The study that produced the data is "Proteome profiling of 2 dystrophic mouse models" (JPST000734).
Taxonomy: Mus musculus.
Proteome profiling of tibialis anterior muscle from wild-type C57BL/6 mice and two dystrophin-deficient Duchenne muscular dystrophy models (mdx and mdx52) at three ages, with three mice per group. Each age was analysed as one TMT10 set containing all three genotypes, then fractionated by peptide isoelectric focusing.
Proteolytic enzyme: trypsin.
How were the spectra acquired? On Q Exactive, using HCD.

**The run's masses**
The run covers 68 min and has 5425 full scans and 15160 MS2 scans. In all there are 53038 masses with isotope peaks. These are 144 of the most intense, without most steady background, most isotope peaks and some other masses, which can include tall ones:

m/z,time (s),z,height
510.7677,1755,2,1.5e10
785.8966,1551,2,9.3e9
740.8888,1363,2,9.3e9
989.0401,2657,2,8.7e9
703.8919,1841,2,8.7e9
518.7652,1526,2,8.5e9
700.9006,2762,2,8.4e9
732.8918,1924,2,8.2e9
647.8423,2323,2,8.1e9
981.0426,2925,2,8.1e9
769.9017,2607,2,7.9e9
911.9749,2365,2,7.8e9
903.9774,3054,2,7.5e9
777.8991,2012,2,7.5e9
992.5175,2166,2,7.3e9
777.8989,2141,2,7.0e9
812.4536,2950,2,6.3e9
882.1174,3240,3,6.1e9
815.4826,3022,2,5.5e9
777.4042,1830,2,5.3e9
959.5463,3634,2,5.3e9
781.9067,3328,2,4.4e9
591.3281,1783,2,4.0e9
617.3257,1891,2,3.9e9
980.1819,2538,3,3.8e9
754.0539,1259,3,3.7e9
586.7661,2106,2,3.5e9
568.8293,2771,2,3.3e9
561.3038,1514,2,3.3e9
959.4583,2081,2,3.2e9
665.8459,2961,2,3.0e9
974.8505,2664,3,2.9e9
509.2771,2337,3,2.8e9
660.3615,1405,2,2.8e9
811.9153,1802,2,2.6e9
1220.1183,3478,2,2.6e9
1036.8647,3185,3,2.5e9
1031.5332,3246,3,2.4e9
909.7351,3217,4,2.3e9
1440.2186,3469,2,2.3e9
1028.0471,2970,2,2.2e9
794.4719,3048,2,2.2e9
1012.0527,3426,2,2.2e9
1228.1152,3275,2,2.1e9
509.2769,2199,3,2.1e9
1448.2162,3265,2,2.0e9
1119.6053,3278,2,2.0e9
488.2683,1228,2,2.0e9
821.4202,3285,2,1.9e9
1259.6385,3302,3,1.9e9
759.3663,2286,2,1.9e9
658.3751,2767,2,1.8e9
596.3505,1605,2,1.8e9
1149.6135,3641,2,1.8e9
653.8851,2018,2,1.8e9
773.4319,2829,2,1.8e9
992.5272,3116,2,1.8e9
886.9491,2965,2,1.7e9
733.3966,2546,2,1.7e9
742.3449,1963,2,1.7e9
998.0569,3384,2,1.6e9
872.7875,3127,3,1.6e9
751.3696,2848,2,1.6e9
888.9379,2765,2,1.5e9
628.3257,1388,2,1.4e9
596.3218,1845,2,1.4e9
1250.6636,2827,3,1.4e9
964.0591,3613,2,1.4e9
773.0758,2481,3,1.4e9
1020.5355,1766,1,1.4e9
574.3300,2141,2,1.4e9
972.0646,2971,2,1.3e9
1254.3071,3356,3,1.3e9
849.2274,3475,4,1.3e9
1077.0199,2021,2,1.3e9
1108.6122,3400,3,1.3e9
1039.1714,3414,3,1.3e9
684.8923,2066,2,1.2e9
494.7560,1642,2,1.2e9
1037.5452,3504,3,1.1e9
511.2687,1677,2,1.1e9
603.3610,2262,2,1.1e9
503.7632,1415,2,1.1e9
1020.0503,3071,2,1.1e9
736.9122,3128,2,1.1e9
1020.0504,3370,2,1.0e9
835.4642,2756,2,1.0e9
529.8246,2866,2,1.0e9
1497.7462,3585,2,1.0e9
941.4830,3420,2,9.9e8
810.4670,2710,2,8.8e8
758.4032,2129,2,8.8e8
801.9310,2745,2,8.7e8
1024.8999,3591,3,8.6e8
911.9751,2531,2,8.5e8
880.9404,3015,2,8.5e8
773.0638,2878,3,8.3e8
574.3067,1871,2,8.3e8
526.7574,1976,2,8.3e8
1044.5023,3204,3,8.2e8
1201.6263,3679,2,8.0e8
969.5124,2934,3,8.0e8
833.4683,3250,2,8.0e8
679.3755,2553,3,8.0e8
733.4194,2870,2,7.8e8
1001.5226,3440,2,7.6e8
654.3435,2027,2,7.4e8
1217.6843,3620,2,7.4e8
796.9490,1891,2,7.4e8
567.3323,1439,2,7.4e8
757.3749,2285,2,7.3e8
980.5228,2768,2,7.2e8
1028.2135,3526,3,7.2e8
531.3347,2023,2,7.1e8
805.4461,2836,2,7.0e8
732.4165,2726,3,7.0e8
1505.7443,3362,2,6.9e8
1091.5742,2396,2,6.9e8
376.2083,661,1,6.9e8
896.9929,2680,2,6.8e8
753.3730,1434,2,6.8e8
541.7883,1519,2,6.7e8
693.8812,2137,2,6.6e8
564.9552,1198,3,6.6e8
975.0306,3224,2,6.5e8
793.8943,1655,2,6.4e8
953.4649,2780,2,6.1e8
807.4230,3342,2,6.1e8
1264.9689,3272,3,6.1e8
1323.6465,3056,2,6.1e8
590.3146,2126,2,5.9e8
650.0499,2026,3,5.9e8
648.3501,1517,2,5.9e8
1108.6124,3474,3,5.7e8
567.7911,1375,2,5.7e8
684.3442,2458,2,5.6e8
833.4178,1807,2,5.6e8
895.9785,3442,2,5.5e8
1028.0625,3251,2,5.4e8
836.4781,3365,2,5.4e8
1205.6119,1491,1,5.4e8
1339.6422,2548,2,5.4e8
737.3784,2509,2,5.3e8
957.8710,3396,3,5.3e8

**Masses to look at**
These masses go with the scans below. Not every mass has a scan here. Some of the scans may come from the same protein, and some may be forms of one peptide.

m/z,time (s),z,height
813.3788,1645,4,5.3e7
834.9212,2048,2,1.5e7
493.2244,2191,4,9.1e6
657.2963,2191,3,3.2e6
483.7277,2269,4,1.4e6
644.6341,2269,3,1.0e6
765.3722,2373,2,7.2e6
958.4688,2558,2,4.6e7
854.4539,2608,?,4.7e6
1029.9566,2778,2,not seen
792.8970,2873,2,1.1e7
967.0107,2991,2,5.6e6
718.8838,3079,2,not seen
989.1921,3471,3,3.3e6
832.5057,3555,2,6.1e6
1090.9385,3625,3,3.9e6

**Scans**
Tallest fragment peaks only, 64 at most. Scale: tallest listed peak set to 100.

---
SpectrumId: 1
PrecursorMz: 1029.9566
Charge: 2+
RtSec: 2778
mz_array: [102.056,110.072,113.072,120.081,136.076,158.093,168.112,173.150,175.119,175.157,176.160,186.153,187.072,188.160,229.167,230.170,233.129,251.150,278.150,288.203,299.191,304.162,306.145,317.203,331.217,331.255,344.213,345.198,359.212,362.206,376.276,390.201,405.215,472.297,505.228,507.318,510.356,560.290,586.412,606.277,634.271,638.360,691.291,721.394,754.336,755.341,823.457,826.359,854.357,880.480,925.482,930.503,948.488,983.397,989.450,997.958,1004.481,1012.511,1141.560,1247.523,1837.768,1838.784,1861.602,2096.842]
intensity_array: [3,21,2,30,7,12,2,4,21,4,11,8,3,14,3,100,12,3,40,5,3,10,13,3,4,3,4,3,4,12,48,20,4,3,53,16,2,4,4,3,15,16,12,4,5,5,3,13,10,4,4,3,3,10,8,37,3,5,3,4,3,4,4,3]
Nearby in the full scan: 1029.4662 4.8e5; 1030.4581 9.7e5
Interpretation: [+229.1629]-C[+57.0215]DEGYESGFM[+15.9949]MMK[+229.1629]
How sure: 98%
Source protein: Fibrillin-1 (Fbn1, Q61554)
Fragment ions:
376.276 y1
507.318 y2
638.360 y3
390.201 b1
505.228 b2
634.271 b3
691.291 b4
854.357 b5
983.397 b6
721.394 y4-64
925.482 y6-64
1012.511 y7-64
1141.560 y8-64
826.359 y12-18(2+)
362.206 a1
606.277 a3
997.958 p-64(2+)
102.056 imm. E
120.081 imm. F
136.076 imm. Y
230.170 cleaved tag

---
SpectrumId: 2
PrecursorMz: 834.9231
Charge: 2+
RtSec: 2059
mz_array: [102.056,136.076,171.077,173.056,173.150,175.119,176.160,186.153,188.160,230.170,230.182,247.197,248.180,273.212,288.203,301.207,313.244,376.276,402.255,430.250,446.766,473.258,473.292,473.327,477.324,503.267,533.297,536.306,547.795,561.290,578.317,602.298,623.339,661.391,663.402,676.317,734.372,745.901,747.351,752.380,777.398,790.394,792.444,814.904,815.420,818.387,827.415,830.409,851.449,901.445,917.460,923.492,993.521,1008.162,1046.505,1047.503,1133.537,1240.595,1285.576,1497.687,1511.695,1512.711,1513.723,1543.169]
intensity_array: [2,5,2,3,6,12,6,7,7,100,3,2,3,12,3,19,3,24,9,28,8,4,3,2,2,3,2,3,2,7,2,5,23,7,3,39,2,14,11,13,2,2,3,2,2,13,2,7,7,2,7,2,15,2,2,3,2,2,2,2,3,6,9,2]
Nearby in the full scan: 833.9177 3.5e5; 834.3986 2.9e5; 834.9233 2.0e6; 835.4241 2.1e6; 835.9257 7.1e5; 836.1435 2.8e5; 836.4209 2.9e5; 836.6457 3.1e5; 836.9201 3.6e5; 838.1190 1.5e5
Interpretation: [+229.1629]-AEMDAAVESC[+57.0215]K[+229.1629]
How sure: 99%
Source protein: Methylmalonate-semialdehyde/malonate-semialdehyde dehydrogenase [acylating], mitochondrial (Aldh6a1, Q9EQ20)
Fragment ions:
376.276 y1
536.306 y2
623.339 y3
752.380 y4
851.449 y5
993.521 y7
301.207 b1
430.250 b2
561.290 b3
676.317 b4
747.351 b5
818.387 b6
917.460 b7
1046.505 b8
1133.537 b9
734.372 y4-18
273.212 a1
402.255 a2
533.297 a3
790.394 a6
102.056 imm. E
230.170 cleaved tag

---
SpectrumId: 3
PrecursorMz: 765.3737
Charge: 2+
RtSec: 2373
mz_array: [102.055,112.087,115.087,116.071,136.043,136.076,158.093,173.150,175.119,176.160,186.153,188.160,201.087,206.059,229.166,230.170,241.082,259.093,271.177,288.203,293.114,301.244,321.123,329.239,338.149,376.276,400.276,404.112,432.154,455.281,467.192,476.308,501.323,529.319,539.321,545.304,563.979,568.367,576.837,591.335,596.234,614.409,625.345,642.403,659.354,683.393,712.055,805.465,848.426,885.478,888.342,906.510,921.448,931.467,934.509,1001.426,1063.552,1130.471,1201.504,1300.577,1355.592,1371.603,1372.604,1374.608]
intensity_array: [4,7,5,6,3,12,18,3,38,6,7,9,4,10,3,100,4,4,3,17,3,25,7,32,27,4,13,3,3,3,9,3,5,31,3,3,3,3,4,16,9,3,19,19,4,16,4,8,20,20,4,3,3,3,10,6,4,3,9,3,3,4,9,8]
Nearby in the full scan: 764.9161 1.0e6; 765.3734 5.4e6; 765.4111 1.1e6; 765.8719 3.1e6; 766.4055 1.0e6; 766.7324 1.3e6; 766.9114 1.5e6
Interpretation: [+229.1629]-VAELYEEEM[+31.9898]R
How sure: 90%
Source protein: Desmin (Des, P31001)
Fragment ions:
175.119 y1
338.149 y2
467.192 y3
596.234 y4
888.342 y6
1001.426 y7
1130.471 y8
1201.504 y9
329.239 b1
400.276 b2
529.319 b3
642.403 b4
805.465 b5
934.509 b6
1063.552 b7
158.093 y1-17
321.123 y2-17
301.244 a1
501.323 a3
614.409 a4
906.510 a6
201.087 int AE
241.082 int EE-18
259.093 int EE
293.114 int YE
102.055 imm. E
112.087 imm. R-17
136.076 imm. Y
230.170 cleaved tag

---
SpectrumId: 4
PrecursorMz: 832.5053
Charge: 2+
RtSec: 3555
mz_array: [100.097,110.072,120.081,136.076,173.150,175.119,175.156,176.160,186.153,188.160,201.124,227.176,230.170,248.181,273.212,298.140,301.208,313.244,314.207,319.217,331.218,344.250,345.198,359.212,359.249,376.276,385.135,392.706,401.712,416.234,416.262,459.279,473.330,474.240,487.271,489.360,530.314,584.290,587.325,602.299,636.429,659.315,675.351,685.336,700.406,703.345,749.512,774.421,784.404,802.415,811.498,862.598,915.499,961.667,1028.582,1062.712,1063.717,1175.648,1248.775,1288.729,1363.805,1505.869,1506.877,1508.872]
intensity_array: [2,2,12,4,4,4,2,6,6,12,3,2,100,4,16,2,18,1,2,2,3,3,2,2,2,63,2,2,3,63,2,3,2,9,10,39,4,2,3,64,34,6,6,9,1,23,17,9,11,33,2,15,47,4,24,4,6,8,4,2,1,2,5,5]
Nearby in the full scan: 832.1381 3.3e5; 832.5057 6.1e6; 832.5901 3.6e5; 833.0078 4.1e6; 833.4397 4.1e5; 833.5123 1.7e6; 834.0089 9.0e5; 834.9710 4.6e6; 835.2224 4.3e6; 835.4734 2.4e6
Interpretation: [+229.1629]-ADADTVLLFLK[+229.1629]
How sure: 99%
Source protein: Sacsin (Sacs, Q9JLC8)
Fragment ions:
376.276 y1
489.360 y2
636.429 y3
749.512 y4
862.598 y5
961.667 y6
1062.712 y7
1248.775 y9
1363.805 y10
301.208 b1
416.234 b2
487.271 b3
602.299 b4
703.345 b5
802.415 b6
915.499 b7
1028.582 b8
1175.648 b9
1288.729 b10
359.249 y1-17
584.290 b4-18
685.336 b5-18
784.404 b6-18
273.212 a1
459.279 a3
675.351 a5
774.421 a6
201.124 int TV
227.176 int LL
314.207 int TVL
120.081 imm. F
230.170 cleaved tag

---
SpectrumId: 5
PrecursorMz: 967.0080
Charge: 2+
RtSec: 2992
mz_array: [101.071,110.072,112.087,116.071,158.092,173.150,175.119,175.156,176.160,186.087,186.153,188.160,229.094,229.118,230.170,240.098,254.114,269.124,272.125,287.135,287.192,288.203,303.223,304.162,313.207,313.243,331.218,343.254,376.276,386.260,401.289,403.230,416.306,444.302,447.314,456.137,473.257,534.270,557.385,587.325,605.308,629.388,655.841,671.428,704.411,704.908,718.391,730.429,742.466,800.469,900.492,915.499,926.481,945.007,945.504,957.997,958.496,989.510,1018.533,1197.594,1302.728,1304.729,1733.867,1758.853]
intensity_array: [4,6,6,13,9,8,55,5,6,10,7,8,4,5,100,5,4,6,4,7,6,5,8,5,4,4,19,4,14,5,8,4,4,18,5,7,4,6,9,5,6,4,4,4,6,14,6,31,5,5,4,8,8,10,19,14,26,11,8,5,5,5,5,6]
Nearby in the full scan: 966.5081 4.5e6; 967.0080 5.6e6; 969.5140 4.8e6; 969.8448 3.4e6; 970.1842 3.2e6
Interpretation: [+229.1629]-TLLNEDQTC[+57.0215]VELIR
How sure: 90%
Source protein: Sacsin (Sacs, Q9JLC8)
Fragment ions:
175.119 y1
288.203 y2
401.289 y3
1018.533 y8
331.218 b1
444.302 b2
557.385 b3
671.428 b4
800.469 b5
915.499 b6
158.092 y1-17
303.223 a1
416.306 a2
958.496 p-17(2+)
101.071 imm. Q
112.087 imm. R-17
230.170 cleaved tag

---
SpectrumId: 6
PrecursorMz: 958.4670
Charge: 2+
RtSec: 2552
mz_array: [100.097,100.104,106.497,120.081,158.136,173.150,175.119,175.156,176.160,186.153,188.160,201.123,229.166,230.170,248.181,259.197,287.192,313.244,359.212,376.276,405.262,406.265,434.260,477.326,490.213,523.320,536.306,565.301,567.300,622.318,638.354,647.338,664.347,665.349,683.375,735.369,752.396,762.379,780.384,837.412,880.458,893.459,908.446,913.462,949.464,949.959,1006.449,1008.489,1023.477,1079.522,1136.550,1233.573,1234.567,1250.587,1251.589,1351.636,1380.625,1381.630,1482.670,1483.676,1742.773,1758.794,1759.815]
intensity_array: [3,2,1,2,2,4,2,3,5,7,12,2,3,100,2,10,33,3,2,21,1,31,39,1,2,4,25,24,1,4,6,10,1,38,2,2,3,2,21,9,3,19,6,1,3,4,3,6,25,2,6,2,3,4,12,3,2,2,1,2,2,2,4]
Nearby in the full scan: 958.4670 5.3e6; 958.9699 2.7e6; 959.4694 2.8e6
Interpretation: [+229.1629]-GFMTNGADIDEC[+57.0215]K[+229.1629]
How sure: 99%
Source protein: Fibrillin-1 (Fbn1, Q61554)
Fragment ions:
376.276 y1
536.306 y2
665.349 y3
893.459 y5
1008.489 y6
1079.522 y7
1250.587 y9
1351.636 y10
1482.670 y11
287.192 b1
434.260 b2
565.301 b3
780.384 b5
837.412 b6
908.446 b7
1023.477 b8
1136.550 b9
1251.589 b10
1380.625 b11
647.338 y3-18
762.379 b5-18
1006.449 b8-17
1233.573 b10-18
1234.567 b10-17
259.197 a1
406.265 a2
752.396 a5
880.458 a7
949.464 p-18(2+)
949.959 p-17(2+)
120.081 imm. F
230.170 cleaved tag
1381.630 b11 13C
1483.676 y11 13C

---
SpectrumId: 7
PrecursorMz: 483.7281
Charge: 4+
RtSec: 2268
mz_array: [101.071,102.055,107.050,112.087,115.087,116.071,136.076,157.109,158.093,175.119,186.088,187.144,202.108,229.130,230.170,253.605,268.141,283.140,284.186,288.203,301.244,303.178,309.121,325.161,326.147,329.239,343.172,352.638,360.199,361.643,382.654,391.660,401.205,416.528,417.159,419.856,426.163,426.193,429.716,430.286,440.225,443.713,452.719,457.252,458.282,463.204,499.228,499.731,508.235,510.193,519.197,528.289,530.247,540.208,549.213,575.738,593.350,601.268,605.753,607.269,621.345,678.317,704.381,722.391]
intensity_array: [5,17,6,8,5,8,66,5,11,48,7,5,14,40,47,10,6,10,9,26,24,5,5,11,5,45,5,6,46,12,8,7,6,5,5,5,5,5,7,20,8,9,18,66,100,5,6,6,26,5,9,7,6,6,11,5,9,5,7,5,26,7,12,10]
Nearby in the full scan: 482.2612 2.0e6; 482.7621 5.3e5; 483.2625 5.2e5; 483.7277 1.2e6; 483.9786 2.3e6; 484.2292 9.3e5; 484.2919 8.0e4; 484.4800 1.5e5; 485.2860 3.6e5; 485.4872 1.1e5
Interpretation: [+229.1629]-VEYTLGEESEAPGQR and a calcium ion in place of two protons (+37.947 Da), position not fixed by the fragments
How sure: 90%
Source protein: Eukaryotic translation initiation factor 4 gamma 1 (Eif4g1, Q6NZJ6)
Fragment ions:
175.119 y1
303.178 y2
360.199 y3
457.252 y4
229.130 y4(2+)
528.289 y5
391.660 y7(2+)
549.213 y10(2+)
605.753 y11(2+)
329.239 b1
458.282 b2
621.345 b3
722.391 b4
157.109 y1-18
158.093 y1-17
343.172 y3-17
440.225 y4-17
382.654 y7-18(2+)
540.208 y10-18(2+)
704.381 b4-18
301.244 a1
430.286 a2
593.350 a3
186.088 int GQ
283.140 int PGQ
401.205 int TLGE
101.071 imm. Q
102.055 imm. E
112.087 imm. R-17
136.076 imm. Y
230.170 cleaved tag

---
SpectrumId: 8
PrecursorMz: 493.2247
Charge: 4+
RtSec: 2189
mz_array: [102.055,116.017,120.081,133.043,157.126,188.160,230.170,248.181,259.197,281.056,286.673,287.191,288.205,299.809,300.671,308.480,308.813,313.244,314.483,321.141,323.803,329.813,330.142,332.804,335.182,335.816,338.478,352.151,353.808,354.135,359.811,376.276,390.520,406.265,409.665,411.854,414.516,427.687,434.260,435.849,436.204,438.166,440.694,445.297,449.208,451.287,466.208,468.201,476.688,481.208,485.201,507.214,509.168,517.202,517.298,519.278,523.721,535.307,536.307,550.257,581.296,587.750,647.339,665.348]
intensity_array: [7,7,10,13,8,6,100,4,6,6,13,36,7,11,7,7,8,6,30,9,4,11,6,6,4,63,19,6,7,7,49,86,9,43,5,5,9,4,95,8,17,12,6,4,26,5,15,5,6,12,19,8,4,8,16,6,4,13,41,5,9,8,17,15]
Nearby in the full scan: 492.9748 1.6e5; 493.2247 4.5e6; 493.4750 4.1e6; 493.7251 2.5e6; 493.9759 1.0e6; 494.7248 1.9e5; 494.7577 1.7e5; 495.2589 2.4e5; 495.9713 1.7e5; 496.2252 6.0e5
Compared with scan 6, the neutral mass is about 53.95 Da heavier. Shared peaks include scan 6's b1, b2, y1, y2 and y3.
Interpretation: [+229.1629]-GFM[+15.9949]TNGADIDEC[+57.0215]K[+229.1629] with a calcium ion in place of two protons (+37.947 Da); the site is not settled
How sure: 90%
Source protein: Fibrillin-1 (Fbn1, Q61554)
Fragment ions:
376.276 y1
536.307 y2
665.348 y3
409.665 y4(2+)
466.208 y5(2+)
523.721 y6(2+)
587.750 y8(2+)
287.191 b1
434.260 b2
581.296 b3
519.278 y2-17
647.339 y3-18
517.298 b3-64
259.197 a1
406.265 a2
102.055 imm. E
120.081 imm. F
133.043 imm. C(cam)
230.170 cleaved tag

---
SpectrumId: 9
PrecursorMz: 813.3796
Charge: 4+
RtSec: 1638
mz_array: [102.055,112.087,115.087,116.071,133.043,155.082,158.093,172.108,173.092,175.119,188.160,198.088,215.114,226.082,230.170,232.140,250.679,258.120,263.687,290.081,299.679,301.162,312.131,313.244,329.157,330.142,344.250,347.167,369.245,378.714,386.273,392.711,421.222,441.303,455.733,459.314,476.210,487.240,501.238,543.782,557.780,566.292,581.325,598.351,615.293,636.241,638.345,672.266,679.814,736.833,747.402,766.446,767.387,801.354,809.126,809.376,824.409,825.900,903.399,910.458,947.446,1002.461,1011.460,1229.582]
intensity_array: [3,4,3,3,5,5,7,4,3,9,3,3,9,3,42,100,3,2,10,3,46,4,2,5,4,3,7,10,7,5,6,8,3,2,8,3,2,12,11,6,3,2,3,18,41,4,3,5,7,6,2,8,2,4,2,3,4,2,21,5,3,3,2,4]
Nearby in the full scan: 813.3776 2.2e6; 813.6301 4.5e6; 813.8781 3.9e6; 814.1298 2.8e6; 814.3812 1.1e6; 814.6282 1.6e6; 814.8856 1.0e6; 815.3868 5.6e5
Interpretation: [+229.1629]-RPDGEGC[+57.0215]IDENEC[+57.0215]QTK[+229.1629]PGIC[+57.0215]EN[+0.9840]GR
How sure: 99%
Source protein: Fibrillin-1 (Fbn1, Q61554)
Fragment ions:
175.119 y1
232.140 y2
347.167 y3
476.210 y4
636.241 y5
903.399 y8
1011.460 y15(2+)
386.273 b1
598.351 b3
299.679 b3(2+)
392.711 b5(2+)
421.222 b6(2+)
501.238 b7(2+)
557.780 b8(2+)
1229.582 b9
615.293 b9(2+)
679.814 b10(2+)
736.833 b11(2+)
801.354 b12(2+)
158.093 y1-17
215.114 y2-17
329.157 y3-18
330.142 y3-17
1002.461 y15-18(2+)
581.325 b3-17
638.345 b4-17
767.387 b5-17
824.409 b6-17
809.126 p-17(4+)
155.082 int PG
290.081 int EC[+57.0215]
441.303 int TK[+229.1629]-18
459.314 int TK[+229.1629]
672.266 int PGIC[+57.0215]EN[+0.9840]
747.402 int C[+57.0215]QTK[+229.1629]
102.055 imm. E
112.087 imm. R-17
133.043 imm. C(cam)
230.170 cleaved tag
809.376 p-17(4+) 13C

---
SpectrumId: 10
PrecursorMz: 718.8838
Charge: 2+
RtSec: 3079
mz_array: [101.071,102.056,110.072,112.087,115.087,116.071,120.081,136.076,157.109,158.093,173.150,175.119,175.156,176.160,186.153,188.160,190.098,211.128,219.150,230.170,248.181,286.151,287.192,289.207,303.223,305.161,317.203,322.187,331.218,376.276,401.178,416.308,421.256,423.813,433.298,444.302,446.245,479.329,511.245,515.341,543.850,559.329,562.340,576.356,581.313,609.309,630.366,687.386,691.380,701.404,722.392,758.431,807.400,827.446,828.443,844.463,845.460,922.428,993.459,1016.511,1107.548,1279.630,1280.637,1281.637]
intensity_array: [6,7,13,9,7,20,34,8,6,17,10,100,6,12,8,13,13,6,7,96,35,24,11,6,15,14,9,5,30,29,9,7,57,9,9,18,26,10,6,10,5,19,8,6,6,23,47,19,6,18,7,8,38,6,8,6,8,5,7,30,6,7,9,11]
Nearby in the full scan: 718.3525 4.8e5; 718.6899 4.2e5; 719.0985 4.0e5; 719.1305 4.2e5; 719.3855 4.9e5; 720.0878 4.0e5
Interpretation: [+229.1629]-TLADAE[+14.0157]GDVFR
How sure: 90%
Source protein: Methylmalonate-semialdehyde/malonate-semialdehyde dehydrogenase [acylating], mitochondrial (Aldh6a1, Q9EQ20)
Fragment ions:
175.119 y1
322.187 y2
421.256 y3
807.400 y7
922.428 y8
993.459 y9
331.218 b1
444.302 b2
515.341 b3
630.366 b4
701.404 b5
844.463 b6
1016.511 b8
157.109 y1-18
158.093 y1-17
305.161 y2-17
303.223 a1
416.308 a2
112.087 imm. R-17
120.081 imm. F
230.170 cleaved tag

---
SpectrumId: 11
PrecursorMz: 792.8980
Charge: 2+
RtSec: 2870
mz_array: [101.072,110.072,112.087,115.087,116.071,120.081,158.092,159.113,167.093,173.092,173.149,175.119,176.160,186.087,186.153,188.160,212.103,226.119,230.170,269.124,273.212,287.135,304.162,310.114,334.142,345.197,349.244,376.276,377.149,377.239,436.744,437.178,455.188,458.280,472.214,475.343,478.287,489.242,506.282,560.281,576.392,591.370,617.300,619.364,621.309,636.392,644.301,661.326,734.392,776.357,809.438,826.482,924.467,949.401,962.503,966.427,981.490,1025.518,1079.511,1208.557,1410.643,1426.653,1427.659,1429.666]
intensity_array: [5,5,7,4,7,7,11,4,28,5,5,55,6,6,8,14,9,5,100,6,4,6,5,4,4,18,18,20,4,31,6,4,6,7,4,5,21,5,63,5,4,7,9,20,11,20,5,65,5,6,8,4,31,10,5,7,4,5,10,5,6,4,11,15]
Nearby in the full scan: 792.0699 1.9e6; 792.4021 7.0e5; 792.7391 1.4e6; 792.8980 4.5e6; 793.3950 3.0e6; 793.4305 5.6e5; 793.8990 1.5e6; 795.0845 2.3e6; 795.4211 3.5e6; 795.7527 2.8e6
Interpretation: [+229.1629]-FEIW[+3.9949]DTAGQER
How sure: 90%
Source protein: Ras-related protein Rab-5A (Rab5a, Q9CQD1) (or a close relative)
Fragment ions:
175.119 y1
304.162 y2
489.242 y4
560.281 y5
661.326 y6
776.357 y7
966.427 y8
1079.511 y9
1208.557 y10
377.239 b1
506.282 b2
619.364 b3
809.438 b4
924.467 b5
1025.518 b6
158.092 y1-17
287.135 y2-17
472.214 y4-17
644.301 y6-17
949.401 y8-17
349.244 a1
478.287 a2
591.370 a3
173.092 int TA
186.087 int GQ
101.072 imm. Q
112.087 imm. R-17
120.081 imm. F
230.170 cleaved tag

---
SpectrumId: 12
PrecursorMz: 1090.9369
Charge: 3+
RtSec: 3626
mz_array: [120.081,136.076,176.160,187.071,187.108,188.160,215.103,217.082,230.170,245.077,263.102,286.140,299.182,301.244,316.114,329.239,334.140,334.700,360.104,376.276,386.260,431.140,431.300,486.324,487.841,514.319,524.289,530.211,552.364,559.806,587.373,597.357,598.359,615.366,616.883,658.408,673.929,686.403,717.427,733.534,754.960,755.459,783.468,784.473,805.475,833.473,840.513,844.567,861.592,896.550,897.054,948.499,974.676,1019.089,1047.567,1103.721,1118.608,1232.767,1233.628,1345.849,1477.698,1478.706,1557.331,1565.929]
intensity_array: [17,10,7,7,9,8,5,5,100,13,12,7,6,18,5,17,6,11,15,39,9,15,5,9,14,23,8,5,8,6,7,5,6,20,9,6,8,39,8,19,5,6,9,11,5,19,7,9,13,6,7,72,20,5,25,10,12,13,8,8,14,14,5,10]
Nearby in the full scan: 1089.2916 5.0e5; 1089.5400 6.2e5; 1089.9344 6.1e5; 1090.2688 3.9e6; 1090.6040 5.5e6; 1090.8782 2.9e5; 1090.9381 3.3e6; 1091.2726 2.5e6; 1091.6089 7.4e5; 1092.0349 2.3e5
Interpretation: [+229.1629]-VGQTAFDVADEDILGYLEELQK[+229.1629]K[+229.1629] via the M+2 peak
How sure: 99%
Source protein: Protein phosphatase 1 regulatory subunit 12A (Ppp1r12a, Q9DBR7)
Fragment ions:
376.276 y1
733.534 y2
861.592 y3
431.300 y3(2+)
974.676 y4
487.841 y4(2+)
1103.721 y5
552.364 y5(2+)
1232.767 y6
616.883 y6(2+)
1345.849 y7
754.960 y8(2+)
1565.929 y9
783.468 y9(2+)
896.550 y11(2+)
329.239 b1
386.260 b2
514.319 b3
615.366 b4
686.403 b5
833.473 b6
948.499 b7
1047.567 b8
1118.608 b9
1233.628 b10
1477.698 b12
844.567 y3-17
597.357 b4-18
301.244 a1
486.324 a3
587.373 a4
658.408 a5
805.475 a6
187.071 int AD
187.108 int DV-28
215.103 int DV
217.082 int DE-28
245.077 int DE
263.102 int FD
286.140 int DVA
316.114 int ADE
334.140 int AFD
360.104 int DED
431.140 int ADED
120.081 imm. F
136.076 imm. Y
230.170 cleaved tag
598.359 b4-18 13C
755.459 y8(2+) 13C
897.054 y11(2+) 13C
1478.706 b12 13C

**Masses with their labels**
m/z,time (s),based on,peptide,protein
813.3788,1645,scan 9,[+229.1629]-RPDGEGC[+57.0215]IDENEC[+57.0215]QTK[+229.1629]PGIC[+57.0215]EN[+0.9840]GR,Fbn1
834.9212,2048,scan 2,[+229.1629]-AEMDAAVESC[+57.0215]K[+229.1629],Aldh6a1
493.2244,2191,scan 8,"[+229.1629]-GFM[+15.9949]TNGADIDEC[+57.0215]K[+229.1629] plus a calcium ion in place of two protons (+37.947 Da), site not determined",Fbn1
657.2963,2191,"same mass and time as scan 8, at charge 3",[+229.1629]-GFM[+15.9949]TNGADIDEC[+57.0215]K[+229.1629] with a calcium ion in place of two protons (+37.947 Da); the site is not settled,Fbn1
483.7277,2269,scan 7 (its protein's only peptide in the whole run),"[+229.1629]-VEYTLGEESEAPGQR, carrying a calcium ion in place of two protons (+37.947 Da) at an undetermined site",Eif4g1 (rests on one peptide)
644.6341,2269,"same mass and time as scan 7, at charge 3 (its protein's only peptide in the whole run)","[+229.1629]-VEYTLGEESEAPGQR and a calcium ion in place of two protons (+37.947 Da), position not fixed by the fragments",Eif4g1 (rests on one peptide)
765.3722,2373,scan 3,[+229.1629]-VAELYEEEM[+31.9898]R,Des
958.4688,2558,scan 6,[+229.1629]-GFMTNGADIDEC[+57.0215]K[+229.1629],Fbn1
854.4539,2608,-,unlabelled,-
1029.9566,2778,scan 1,[+229.1629]-C[+57.0215]DEGYESGFM[+15.9949]MMK[+229.1629],Fbn1
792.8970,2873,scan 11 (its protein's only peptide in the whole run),[+229.1629]-FEIW[+3.9949]DTAGQER,Rab5a (or a close relative) (rests on one peptide)
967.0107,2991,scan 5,[+229.1629]-TLLNEDQTC[+57.0215]VELIR,Sacs
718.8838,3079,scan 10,[+229.1629]-TLADAE[+14.0157]GDVFR,Aldh6a1
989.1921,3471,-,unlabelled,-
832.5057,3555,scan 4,[+229.1629]-ADADTVLLFLK[+229.1629],Sacs
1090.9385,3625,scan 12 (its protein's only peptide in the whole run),[+229.1629]-VGQTAFDVADEDILGYLEELQK[+229.1629]K[+229.1629] via the M+2 peak,Ppp1r12a (rests on one peptide)

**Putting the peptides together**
- Scans 1, 6, 8 and 9: 3 peptides of Fibrillin-1 (Fbn1, Q61554). These scans cover residues 1099-1111, 2285-2308 and 2397-2409 of its 2873 residues.
- Scans 2 and 10: 2 peptides of Methylmalonate-semialdehyde/malonate-semialdehyde dehydrogenase [acylating], mitochondrial (Aldh6a1, Q9EQ20). These scans cover residues 77-87 and 130-140 of its 535 residues.
- Scans 4 and 5: 2 peptides of Sacsin (Sacs, Q9JLC8). These scans cover residues 301-311 and 808-821 of its 4582 residues.